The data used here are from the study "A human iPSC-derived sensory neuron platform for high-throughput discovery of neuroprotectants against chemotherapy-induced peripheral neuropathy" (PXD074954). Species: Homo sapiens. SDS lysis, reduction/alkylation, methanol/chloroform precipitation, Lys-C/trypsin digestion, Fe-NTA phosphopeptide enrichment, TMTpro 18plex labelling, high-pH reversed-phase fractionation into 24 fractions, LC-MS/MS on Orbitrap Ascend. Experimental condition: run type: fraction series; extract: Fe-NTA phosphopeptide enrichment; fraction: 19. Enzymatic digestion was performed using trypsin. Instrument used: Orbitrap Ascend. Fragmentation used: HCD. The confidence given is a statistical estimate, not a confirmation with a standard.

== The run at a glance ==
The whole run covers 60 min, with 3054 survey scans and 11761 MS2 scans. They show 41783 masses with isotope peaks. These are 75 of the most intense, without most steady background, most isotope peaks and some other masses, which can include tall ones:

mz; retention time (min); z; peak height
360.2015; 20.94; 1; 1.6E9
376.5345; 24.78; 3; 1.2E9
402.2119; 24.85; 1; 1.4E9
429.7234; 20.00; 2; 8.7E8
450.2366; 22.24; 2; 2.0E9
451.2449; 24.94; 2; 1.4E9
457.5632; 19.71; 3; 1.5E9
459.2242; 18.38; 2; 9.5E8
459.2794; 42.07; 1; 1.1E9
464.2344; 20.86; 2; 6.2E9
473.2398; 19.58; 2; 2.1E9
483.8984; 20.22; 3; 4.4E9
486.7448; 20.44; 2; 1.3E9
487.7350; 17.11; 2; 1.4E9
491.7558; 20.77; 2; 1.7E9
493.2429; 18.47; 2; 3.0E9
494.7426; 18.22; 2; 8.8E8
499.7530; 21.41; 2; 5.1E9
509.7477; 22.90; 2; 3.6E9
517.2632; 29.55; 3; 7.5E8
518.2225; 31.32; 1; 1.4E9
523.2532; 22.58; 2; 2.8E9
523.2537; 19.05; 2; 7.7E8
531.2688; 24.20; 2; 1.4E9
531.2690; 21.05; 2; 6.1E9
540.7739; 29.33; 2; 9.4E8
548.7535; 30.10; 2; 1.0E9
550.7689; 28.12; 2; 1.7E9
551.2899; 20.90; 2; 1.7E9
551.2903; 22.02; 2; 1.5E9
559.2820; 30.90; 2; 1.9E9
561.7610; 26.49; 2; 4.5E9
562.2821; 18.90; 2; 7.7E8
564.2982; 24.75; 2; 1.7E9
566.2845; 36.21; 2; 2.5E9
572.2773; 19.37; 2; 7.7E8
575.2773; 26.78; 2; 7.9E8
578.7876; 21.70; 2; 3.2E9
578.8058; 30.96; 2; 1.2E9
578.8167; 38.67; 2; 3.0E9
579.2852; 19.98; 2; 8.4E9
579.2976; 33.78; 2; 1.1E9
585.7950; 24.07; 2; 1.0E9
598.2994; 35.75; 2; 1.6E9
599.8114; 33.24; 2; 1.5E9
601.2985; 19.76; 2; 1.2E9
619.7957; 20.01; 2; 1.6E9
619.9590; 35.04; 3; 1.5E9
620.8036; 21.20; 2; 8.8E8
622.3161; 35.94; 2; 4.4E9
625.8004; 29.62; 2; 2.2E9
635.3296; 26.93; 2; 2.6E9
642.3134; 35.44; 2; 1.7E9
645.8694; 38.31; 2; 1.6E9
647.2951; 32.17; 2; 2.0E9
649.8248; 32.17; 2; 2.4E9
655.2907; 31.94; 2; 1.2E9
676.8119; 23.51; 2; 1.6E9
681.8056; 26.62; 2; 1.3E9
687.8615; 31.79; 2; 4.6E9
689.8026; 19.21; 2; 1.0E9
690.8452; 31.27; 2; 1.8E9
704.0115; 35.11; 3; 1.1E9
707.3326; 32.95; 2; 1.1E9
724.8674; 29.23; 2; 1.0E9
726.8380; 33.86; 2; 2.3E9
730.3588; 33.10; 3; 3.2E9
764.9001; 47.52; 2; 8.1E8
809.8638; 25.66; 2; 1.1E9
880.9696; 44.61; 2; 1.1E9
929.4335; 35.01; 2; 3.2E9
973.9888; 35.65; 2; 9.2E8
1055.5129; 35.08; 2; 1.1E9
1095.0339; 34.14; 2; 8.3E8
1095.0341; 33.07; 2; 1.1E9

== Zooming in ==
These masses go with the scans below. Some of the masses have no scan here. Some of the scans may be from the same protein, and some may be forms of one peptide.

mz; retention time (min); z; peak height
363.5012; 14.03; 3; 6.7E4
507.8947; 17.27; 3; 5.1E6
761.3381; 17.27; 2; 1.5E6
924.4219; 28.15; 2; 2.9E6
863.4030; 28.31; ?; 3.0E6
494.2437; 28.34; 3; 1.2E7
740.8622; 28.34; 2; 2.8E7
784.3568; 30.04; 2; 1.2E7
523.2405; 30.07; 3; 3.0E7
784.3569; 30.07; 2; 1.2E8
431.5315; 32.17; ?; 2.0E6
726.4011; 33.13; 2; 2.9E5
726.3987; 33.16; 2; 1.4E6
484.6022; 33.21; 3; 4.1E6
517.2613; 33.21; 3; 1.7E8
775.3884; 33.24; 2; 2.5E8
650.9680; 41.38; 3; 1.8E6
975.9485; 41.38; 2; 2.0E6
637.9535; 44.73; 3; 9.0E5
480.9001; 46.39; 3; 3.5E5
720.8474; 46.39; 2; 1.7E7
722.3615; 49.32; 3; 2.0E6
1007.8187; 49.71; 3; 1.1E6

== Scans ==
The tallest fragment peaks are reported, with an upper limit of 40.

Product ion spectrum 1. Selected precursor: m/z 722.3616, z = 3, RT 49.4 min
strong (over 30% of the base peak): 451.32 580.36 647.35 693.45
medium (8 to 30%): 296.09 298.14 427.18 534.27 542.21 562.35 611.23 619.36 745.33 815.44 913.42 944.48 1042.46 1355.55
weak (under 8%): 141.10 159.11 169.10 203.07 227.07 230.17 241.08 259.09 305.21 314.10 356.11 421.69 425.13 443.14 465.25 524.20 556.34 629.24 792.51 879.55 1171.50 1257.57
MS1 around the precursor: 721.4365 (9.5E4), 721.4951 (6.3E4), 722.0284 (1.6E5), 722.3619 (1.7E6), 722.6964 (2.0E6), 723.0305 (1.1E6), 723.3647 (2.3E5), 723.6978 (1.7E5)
Match: [+304.2071]-C[+57.0215]S[+79.9663]LPAEEDSVLEK[+304.2071] (secure, 99%)
Source protein: Microtubule-associated protein 4 (MAP4, P27816)
Fragment assignments: [(451.32, "y(1)"), (580.36, "y(2)"), (693.45, "y(3)"), (792.51, "y(4)"), (879.55, "y(5)"), (465.25, "b(1)"), (745.33, "b(3)"), (913.42, "b(5)"), (1042.46, "b(6)"), (1171.50, "b(7)"), (562.35, "y(2)-18"), (534.27, "b(2)-98"), (647.35, "b(3)-98"), (815.44, "b(5)-98"), (944.48, "b(6)-98"), (1355.55, "b(9)-18"), (141.10, "int. PA-28"), (169.10, "int. PA"), (203.07, "int. DS"), (241.08, "int. EE-18"), (259.09, "int. EE"), (298.14, "int. PAE"), (427.18, "int. PAEE"), (542.21, "int. PAEED"), (629.24, "int. PAEEDS"), (305.21, "tag ion")]

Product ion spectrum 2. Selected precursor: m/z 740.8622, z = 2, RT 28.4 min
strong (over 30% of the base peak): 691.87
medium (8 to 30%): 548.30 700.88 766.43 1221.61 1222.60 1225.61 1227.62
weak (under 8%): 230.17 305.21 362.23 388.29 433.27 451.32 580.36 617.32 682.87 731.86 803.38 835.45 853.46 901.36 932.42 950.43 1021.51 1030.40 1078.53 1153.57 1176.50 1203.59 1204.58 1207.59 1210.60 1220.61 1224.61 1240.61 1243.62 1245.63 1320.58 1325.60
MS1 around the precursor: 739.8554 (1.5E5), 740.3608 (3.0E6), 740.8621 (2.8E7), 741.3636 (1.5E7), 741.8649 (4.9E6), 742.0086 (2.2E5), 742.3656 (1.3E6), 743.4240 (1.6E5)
Match: [+304.2071]-GADS[+79.9663]GEEK[+304.2071] (secure, 99%)
Source protein: Protein PBDC1 (PBDC1, Q9BVG4)
Fragment assignments: [(451.32, "y(1)"), (580.36, "y(2)"), (766.43, "y(4)"), (362.23, "b(1)"), (433.27, "b(2)"), (548.30, "b(3)"), (901.36, "b(6)"), (1030.40, "b(7)"), (835.45, "y(5)-98"), (1021.51, "y(7)-98"), (617.32, "b(4)-98"), (803.38, "b(6)-98"), (932.42, "b(7)-98"), (691.87, "precursor-98^2"), (731.86, "precursor-18^2"), (305.21, "tag ion")]

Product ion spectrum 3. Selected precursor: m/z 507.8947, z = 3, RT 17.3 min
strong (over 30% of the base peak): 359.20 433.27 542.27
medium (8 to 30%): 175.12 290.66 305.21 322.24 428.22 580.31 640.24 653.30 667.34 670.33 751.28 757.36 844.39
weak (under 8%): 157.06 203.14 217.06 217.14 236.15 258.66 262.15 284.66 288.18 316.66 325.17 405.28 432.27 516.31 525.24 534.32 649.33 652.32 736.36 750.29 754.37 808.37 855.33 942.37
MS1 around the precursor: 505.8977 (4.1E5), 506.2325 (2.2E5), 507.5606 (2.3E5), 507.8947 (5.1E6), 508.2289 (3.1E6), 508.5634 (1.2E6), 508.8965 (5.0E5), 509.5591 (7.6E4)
Match: [+304.2071]-QM[+15.9949]SSQNS[+79.9663]PSR (secure, 99%)
Source protein: Nuclear receptor coactivator 1 (NCOA1, Q15788)
Fragment assignments: [(175.12, "y(1)"), (262.15, "y(2)"), (359.20, "y(3)"), (640.24, "y(5)"), (855.33, "y(7)"), (942.37, "y(8)"), (433.27, "b(1)"), (580.31, "b(2)"), (667.34, "b(3)"), (754.37, "b(4)"), (428.22, "y(4)-98"), (542.27, "y(5)-98"), (670.33, "y(6)-98"), (750.29, "y(6)-18"), (751.28, "y(6)-17"), (757.36, "y(7)-98"), (844.39, "y(8)-98"), (516.31, "b(2)-64"), (649.33, "b(3)-18"), (736.36, "b(4)-18"), (405.28, "a(1)"), (305.21, "tag ion")]

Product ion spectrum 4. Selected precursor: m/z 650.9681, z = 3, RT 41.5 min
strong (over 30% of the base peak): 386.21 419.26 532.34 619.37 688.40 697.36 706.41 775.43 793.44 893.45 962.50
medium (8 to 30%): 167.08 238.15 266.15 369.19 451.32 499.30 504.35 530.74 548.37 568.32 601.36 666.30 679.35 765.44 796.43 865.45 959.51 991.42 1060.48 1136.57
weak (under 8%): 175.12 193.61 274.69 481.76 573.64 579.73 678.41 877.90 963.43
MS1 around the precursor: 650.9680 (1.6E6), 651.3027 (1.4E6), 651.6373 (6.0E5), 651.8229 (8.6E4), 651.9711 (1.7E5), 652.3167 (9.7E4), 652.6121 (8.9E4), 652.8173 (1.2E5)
Match: [+304.2071]-NISSSPS[+79.9663]VES[+79.9663]LPGGR (secure, 99%)
Source protein: TBC1 domain family member 5 (TBC1D5, Q92609)
Fragment assignments: [(175.12, "y(1)"), (386.21, "y(4)"), (193.61, "y(4)^2"), (499.30, "y(5)"), (666.30, "y(6)"), (579.73, "y(10)^2"), (419.26, "b(1)"), (532.34, "b(2)"), (619.37, "b(3)"), (706.41, "b(4)"), (793.44, "b(5)"), (369.19, "y(4)-17"), (568.32, "y(6)-98"), (697.36, "y(7)-98"), (796.43, "y(8)-98"), (963.43, "y(9)-98"), (1060.48, "y(10)-98"), (530.74, "y(10)-98^2"), (601.36, "b(3)-18"), (688.40, "b(4)-18"), (775.43, "b(5)-18"), (959.51, "b(7)-98"), (504.35, "a(2)"), (678.41, "a(4)"), (765.44, "a(5)")]

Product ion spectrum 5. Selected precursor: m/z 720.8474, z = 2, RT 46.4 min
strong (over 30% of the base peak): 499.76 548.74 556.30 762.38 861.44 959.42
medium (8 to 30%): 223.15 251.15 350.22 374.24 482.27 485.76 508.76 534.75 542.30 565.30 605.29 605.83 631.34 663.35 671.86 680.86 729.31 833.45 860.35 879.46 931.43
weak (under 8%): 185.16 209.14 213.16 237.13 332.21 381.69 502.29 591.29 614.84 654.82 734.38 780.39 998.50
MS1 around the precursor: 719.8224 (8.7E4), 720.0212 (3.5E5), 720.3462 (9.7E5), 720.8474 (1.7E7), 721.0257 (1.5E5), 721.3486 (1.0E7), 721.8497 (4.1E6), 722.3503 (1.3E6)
Match: [+304.2071]-S[+79.9663]QEMVHLVN (secure, 99%)
Source protein: CD44 antigen (CD44, P16070)
Fragment assignments: [(482.27, "y(4)"), (729.31, "b(3)"), (860.35, "b(4)"), (959.42, "b(5)"), (548.74, "b(6)^2"), (605.29, "b(7)^2"), (654.82, "b(8)^2"), (502.29, "b(2)-98"), (631.34, "b(3)-98"), (762.38, "b(4)-98"), (861.44, "b(5)-98"), (998.50, "b(6)-98"), (499.76, "b(6)-98^2"), (556.30, "b(7)-98^2"), (605.83, "b(8)-98^2"), (931.43, "a(5)"), (671.86, "precursor-98^2"), (185.16, "int. LV-28"), (209.14, "int. VH-28"), (213.16, "int. LV"), (223.15, "int. HL-28"), (237.13, "int. VH"), (251.15, "int. HL"), (350.22, "int. VHL")]

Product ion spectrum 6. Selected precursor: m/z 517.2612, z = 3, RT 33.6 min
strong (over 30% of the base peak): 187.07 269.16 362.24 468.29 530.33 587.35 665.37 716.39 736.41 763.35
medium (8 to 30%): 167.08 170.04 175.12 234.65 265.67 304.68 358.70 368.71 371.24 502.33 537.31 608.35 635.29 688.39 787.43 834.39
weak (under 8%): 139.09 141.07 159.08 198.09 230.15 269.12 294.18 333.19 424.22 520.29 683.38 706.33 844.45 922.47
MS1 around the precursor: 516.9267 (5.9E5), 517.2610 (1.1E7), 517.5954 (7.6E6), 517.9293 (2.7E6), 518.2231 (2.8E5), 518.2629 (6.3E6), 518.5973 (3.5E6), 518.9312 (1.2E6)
Match: [+304.2071]-GPAGEAGAS[+79.9663]PPVR (secure, 99%)
Source protein: Beta-2-syntrophin (SNTB2, Q13425)
Fragment assignments: [(175.12, "y(1)"), (371.24, "y(3)"), (468.29, "y(4)"), (234.65, "y(4)^2"), (635.29, "y(5)"), (706.33, "y(6)"), (763.35, "y(7)"), (834.39, "y(8)"), (362.24, "b(1)"), (530.33, "b(3)"), (587.35, "b(4)"), (716.39, "b(5)"), (787.43, "b(6)"), (844.45, "b(7)"), (537.31, "y(5)-98"), (269.16, "y(5)-98^2"), (608.35, "y(6)-98"), (304.68, "y(6)-98^2"), (665.37, "y(7)-98"), (333.19, "y(7)-98^2"), (736.41, "y(8)-98"), (368.71, "y(8)-98^2"), (922.47, "y(10)-98"), (502.33, "a(3)"), (688.39, "a(5)"), (159.08, "int. GE-28"), (187.07, "int. GE")]

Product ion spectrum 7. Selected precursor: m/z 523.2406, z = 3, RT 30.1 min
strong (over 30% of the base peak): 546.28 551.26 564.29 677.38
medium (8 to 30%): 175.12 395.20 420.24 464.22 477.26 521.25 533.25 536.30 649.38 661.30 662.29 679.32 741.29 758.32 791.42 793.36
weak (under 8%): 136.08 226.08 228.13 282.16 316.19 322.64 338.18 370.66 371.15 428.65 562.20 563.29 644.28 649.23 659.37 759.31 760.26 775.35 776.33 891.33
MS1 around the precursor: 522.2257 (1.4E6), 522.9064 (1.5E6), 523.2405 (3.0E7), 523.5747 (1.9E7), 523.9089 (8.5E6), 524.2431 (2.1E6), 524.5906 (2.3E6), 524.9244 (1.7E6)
Match: [+304.2071]-DGSLNQSS[+79.9663]GYR (secure, 99%)
Source protein: Tyrosine-protein kinase Fyn (FYN, P06241)
Fragment assignments: [(175.12, "y(1)"), (338.18, "y(2)"), (395.20, "y(3)"), (562.20, "y(4)"), (649.23, "y(5)"), (891.33, "y(7)"), (420.24, "b(1)"), (477.26, "b(2)"), (564.29, "b(3)"), (677.38, "b(4)"), (791.42, "b(5)"), (464.22, "y(4)-98"), (551.26, "y(5)-98"), (679.32, "y(6)-98"), (760.26, "y(6)-17"), (793.36, "y(7)-98"), (546.28, "b(3)-18"), (659.37, "b(4)-18"), (536.30, "a(3)"), (649.38, "a(4)"), (228.13, "int. LN"), (136.08, "immonium Y")]

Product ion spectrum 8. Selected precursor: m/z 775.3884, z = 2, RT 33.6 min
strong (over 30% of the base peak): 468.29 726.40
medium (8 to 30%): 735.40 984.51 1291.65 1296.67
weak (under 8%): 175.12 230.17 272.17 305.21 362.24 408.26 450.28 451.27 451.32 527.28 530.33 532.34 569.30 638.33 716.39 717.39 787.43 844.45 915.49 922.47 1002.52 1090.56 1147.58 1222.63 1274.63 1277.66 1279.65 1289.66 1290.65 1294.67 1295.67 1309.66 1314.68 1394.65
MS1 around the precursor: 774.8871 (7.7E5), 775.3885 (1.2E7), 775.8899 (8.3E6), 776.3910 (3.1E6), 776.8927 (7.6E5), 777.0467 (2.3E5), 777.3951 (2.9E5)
Same neutral mass as scan 6, at another charge and at about the same time. Recurring here: scan 6's b(1), b(3), b(5), b(6), b(7), y(1) and y(4).
Match: [+304.2071]-GPAGEAGAS[+79.9663]PPVR (secure, 99%)
Source protein: Beta-2-syntrophin (SNTB2, Q13425)
Fragment assignments: [(175.12, "y(1)"), (468.29, "y(4)"), (362.24, "b(1)"), (530.33, "b(3)"), (716.39, "b(5)"), (787.43, "b(6)"), (844.45, "b(7)"), (915.49, "b(8)"), (450.28, "y(4)-18"), (451.27, "y(4)-17"), (922.47, "y(10)-98"), (1090.56, "y(12)-98"), (984.51, "b(9)-98"), (726.40, "precursor-98^2"), (305.21, "tag ion")]

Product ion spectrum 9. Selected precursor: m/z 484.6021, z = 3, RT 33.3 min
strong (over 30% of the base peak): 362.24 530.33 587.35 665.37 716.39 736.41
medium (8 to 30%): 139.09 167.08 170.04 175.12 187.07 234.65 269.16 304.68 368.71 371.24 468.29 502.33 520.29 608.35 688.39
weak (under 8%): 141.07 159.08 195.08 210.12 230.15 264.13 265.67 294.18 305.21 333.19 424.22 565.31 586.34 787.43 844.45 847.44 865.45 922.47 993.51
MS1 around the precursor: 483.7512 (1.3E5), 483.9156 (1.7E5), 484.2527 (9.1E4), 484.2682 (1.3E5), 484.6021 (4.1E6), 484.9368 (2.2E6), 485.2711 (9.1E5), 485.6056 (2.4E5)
Compared with scan 6, this peptide measures about 97.98 Da lighter. Recurring here: that scan's b(4), b(5), b(6), b(7), y(1), y(3), y(4) and y(4)^2. Moved by the same mass: scan 6's y(6) to 608.35, y(7) to 665.37, y(8) to 736.41.
Match: [+304.2071]-GPAGEAGAS[-18.0106]PPVR (probable, 90%)
Source protein: Beta-2-syntrophin (SNTB2, Q13425)
Fragment assignments: [(175.12, "y(1)"), (371.24, "y(3)"), (468.29, "y(4)"), (234.65, "y(4)^2"), (269.16, "y(5)^2"), (608.35, "y(6)"), (304.68, "y(6)^2"), (665.37, "y(7)"), (333.19, "y(7)^2"), (736.41, "y(8)"), (368.71, "y(8)^2"), (865.45, "y(9)"), (922.47, "y(10)"), (993.51, "y(11)"), (362.24, "b(1)"), (530.33, "b(3)"), (587.35, "b(4)"), (716.39, "b(5)"), (787.43, "b(6)"), (844.45, "b(7)"), (520.29, "y(5)-17"), (847.44, "y(9)-18"), (424.22, "y(9)-18^2"), (502.33, "a(3)"), (688.39, "a(5)"), (139.09, "int. S[-18.0106]P-28"), (141.07, "int. AS[-18.0106]"), (159.08, "int. GE-28"), (167.08, "int. S[-18.0106]P"), (187.07, "int. GE"), (264.13, "int. S[-18.0106]PP"), (305.21, "tag ion")]

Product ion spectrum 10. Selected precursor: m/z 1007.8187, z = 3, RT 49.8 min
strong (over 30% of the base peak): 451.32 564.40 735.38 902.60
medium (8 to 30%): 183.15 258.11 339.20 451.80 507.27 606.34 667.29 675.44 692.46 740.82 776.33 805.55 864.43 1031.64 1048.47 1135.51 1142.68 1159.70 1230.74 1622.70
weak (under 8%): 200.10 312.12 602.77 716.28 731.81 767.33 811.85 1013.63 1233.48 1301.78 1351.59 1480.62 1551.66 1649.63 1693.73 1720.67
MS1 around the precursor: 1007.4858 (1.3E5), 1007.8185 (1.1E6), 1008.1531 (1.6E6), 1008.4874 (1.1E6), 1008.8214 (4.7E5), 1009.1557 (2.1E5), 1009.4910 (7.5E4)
Match: [+304.2071]-SDVEES[+79.9663]DSSEEAAAAQEPLQLK[+304.2071] (favoured, 80%); alternatively [+304.2071]-SDVEESDS[+79.9663]SEEAAAAQEPLQLK[+304.2071] (outside chance, 15%)
Source protein: Ceramide synthase 4 (CERS4, Q9HA82)
Fragment assignments (best match): [(451.32, "y(1)"), (564.40, "y(2)"), (692.46, "y(3)"), (805.55, "y(4)"), (902.60, "y(5)"), (451.80, "y(5)^2"), (1031.64, "y(6)"), (1159.70, "y(7)"), (1230.74, "y(8)"), (1301.78, "y(9)"), (507.27, "b(2)"), (606.34, "b(3)"), (735.38, "b(4)"), (864.43, "b(5)"), (1233.48, "b(8)"), (1649.63, "b(12)"), (1720.67, "b(13)"), (675.44, "y(3)-17"), (1013.63, "y(6)-18"), (1142.68, "y(7)-17"), (1048.47, "b(7)-98"), (1135.51, "b(8)-98"), (1351.59, "b(10)-98"), (1480.62, "b(11)-98"), (1551.66, "b(12)-98"), (1622.70, "b(13)-98"), (1693.73, "b(14)-98"), (200.10, "int. AQ"), (258.11, "int. QE"), (339.20, "int. PLQ")]

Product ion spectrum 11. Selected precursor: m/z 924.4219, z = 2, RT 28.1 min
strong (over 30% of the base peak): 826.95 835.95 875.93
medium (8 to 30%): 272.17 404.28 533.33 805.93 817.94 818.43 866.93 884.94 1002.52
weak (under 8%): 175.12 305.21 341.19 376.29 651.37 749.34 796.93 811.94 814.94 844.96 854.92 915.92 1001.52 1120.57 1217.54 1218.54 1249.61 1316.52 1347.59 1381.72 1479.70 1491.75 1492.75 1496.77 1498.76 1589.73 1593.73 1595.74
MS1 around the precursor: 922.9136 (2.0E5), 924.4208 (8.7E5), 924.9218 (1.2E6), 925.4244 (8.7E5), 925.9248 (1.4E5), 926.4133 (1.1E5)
Match: [+304.2071]-VEPSSQS[+79.9663]PGRS[+79.9663]PR (favoured, 75%); alternatively [+304.2071]-VEPS[+79.9663]SQSPGRS[+79.9663]PR (outside chance, 15%); alternatively [+304.2071]-VEPSS[+79.9663]QSPGRS[+79.9663]PR (outside chance, 10%)
Source protein: ELKS/Rab6-interacting/CAST family member 1 (ERC1, Q8IUD2)
Fragment assignments (best match): [(175.12, "y(1)"), (272.17, "y(2)"), (749.34, "y(6)"), (404.28, "b(1)"), (533.33, "b(2)"), (341.19, "y(3)-98"), (651.37, "y(6)-98"), (1217.54, "y(11)-98"), (1001.52, "b(7)-98"), (376.29, "a(1)"), (305.21, "tag ion"), (1002.52, "b(7)-98 isotope")]

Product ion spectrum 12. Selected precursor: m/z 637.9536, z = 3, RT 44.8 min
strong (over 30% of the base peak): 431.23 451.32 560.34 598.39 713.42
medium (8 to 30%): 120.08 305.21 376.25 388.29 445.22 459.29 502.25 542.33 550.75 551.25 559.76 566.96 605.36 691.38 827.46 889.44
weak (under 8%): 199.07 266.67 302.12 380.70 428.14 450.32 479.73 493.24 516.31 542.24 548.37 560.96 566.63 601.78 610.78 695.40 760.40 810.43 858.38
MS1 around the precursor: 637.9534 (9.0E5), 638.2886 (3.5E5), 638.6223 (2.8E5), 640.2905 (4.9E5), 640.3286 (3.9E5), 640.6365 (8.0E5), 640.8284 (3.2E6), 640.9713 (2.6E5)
Match: [+304.2071]-AT[+79.9663]TMS[+79.9663]ENDFK[+304.2071] (favoured, 65%); alternatively [+304.2071]-ATT[+79.9663]MS[+79.9663]ENDFK[+304.2071] (outside chance, 35%)
Source protein: Junctional adhesion molecule B (JAM2, P57087)
Fragment assignments (best match): [(451.32, "y(1)"), (598.39, "y(2)"), (713.42, "y(3)"), (827.46, "y(4)"), (376.25, "b(1)"), (695.40, "y(3)-18"), (810.43, "y(4)-17"), (459.29, "b(2)-98"), (560.34, "b(3)-98"), (691.38, "b(4)-98"), (858.38, "b(5)-98"), (120.08, "immonium F"), (305.21, "tag ion")]

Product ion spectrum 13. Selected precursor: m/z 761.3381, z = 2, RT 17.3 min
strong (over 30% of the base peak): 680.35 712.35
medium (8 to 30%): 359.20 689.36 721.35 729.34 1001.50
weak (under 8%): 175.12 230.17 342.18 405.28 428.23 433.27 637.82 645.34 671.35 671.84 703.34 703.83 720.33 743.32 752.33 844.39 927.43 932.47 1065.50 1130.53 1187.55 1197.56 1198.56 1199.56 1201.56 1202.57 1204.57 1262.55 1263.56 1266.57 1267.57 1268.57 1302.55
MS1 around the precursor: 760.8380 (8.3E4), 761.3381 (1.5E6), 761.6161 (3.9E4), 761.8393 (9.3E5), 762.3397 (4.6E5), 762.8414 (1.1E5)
The same neutral mass as scan 3, in a different charge state and at about the same time. Recurring here: scan 3's b(1), y(1) and y(3).
Match: [+304.2071]-QM[+15.9949]SSQNS[+79.9663]PSR (probable, 90%)
Source protein: Nuclear receptor coactivator 1 (NCOA1, Q15788)
Fragment assignments: [(175.12, "y(1)"), (359.20, "y(3)"), (433.27, "b(1)"), (342.18, "y(3)-17"), (428.23, "y(4)-98"), (844.39, "y(8)-98"), (932.47, "b(6)-64"), (1065.50, "b(7)-98"), (405.28, "a(1)"), (712.35, "precursor-98^2"), (729.34, "precursor-64^2"), (752.33, "precursor-18^2")]

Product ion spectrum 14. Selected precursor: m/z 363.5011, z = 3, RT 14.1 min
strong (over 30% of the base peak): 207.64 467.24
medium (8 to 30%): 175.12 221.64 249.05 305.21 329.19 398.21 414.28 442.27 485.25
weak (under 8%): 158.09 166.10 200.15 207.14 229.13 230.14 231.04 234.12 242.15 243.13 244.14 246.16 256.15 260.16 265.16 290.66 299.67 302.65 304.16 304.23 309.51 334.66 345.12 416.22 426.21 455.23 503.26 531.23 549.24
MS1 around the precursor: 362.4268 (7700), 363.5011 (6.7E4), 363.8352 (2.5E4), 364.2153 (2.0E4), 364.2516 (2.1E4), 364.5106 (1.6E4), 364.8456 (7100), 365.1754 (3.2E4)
Match: no peptide assigned

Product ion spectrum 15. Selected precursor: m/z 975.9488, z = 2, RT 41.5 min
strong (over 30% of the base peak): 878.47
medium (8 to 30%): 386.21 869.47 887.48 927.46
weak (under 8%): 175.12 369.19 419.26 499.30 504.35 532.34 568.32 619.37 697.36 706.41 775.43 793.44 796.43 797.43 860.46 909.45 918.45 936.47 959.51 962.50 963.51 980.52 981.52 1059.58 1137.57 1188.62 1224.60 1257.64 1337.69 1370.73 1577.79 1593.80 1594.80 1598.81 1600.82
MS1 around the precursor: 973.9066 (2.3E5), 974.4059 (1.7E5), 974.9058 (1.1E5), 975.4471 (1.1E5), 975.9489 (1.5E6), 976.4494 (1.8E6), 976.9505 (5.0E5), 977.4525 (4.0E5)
The same neutral mass as scan 4, at another charge and at about the same time. A modification may sit on another residue here, which would move the fragments between the two sites. The peaks in common include that scan's b(1), b(2), b(3), b(4), y(1), y(4) and y(5).
Match: [+304.2071]-NISSS[+79.9663]PSVES[+79.9663]LPGGR (favoured, 80%); alternatively [+304.2071]-NISSSPS[+79.9663]VES[+79.9663]LPGGR (outside chance, 15%)
Source protein: TBC1 domain family member 5 (TBC1D5, Q92609)
Fragment assignments (best match): [(175.12, "y(1)"), (386.21, "y(4)"), (499.30, "y(5)"), (419.26, "b(1)"), (532.34, "b(2)"), (619.37, "b(3)"), (706.41, "b(4)"), (369.19, "y(4)-17"), (568.32, "y(6)-98"), (697.36, "y(7)-98"), (796.43, "y(8)-98"), (980.52, "y(10)-98"), (775.43, "b(5)-98"), (959.51, "b(7)-98"), (504.35, "a(2)")]

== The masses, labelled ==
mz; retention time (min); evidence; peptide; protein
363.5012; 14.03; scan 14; no label; -
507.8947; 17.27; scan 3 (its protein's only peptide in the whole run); [+304.2071]-QM[+15.9949]SSQNS[+79.9663]PSR; NCOA1 (rests on one peptide)
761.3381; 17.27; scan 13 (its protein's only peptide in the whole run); [+304.2071]-QM[+15.9949]SSQNS[+79.9663]PSR; NCOA1 (rests on one peptide)
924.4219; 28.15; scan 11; [+304.2071]-VEPSSQS[+79.9663]PGRS[+79.9663]PR (site uncertain); ERC1
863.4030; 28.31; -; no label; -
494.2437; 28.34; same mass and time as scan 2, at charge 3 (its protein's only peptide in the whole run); [+304.2071]-GADS[+79.9663]GEEK[+304.2071]; PBDC1 (rests on one peptide)
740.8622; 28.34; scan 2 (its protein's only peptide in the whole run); [+304.2071]-GADS[+79.9663]GEEK[+304.2071]; PBDC1 (rests on one peptide)
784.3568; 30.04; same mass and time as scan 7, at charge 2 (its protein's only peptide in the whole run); [+304.2071]-DGSLNQSS[+79.9663]GYR; FYN (rests on one peptide)
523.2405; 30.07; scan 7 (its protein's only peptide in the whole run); [+304.2071]-DGSLNQSS[+79.9663]GYR; FYN (rests on one peptide)
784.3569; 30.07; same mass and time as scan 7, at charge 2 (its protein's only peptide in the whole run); [+304.2071]-DGSLNQSS[+79.9663]GYR; FYN (rests on one peptide)
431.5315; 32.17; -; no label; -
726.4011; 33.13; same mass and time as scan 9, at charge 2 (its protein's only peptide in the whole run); [+304.2071]-GPAGEAGAS[-18.0106]PPVR; SNTB2 (rests on one peptide)
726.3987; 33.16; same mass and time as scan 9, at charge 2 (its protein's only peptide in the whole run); [+304.2071]-GPAGEAGAS[-18.0106]PPVR; SNTB2 (rests on one peptide)
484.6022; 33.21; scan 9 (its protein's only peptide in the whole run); [+304.2071]-GPAGEAGAS[-18.0106]PPVR; SNTB2 (rests on one peptide)
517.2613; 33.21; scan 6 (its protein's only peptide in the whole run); [+304.2071]-GPAGEAGAS[+79.9663]PPVR; SNTB2 (rests on one peptide)
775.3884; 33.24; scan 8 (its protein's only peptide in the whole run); [+304.2071]-GPAGEAGAS[+79.9663]PPVR; SNTB2 (rests on one peptide)
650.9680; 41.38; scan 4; [+304.2071]-NISSSPS[+79.9663]VES[+79.9663]LPGGR; TBC1D5
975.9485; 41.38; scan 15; [+304.2071]-NISSS[+79.9663]PSVES[+79.9663]LPGGR (site uncertain); TBC1D5
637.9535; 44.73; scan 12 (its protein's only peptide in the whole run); [+304.2071]-AT[+79.9663]TMS[+79.9663]ENDFK[+304.2071] (site uncertain); JAM2 (rests on one peptide)
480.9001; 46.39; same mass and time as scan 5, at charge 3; [+304.2071]-S[+79.9663]QEMVHLVN; CD44
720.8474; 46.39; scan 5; [+304.2071]-S[+79.9663]QEMVHLVN; CD44
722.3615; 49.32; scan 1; [+304.2071]-C[+57.0215]S[+79.9663]LPAEEDSVLEK[+304.2071]; MAP4
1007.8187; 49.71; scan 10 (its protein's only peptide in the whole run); [+304.2071]-SDVEES[+79.9663]DSSEEAAAAQEPLQLK[+304.2071] (site uncertain); CERS4 (rests on one peptide)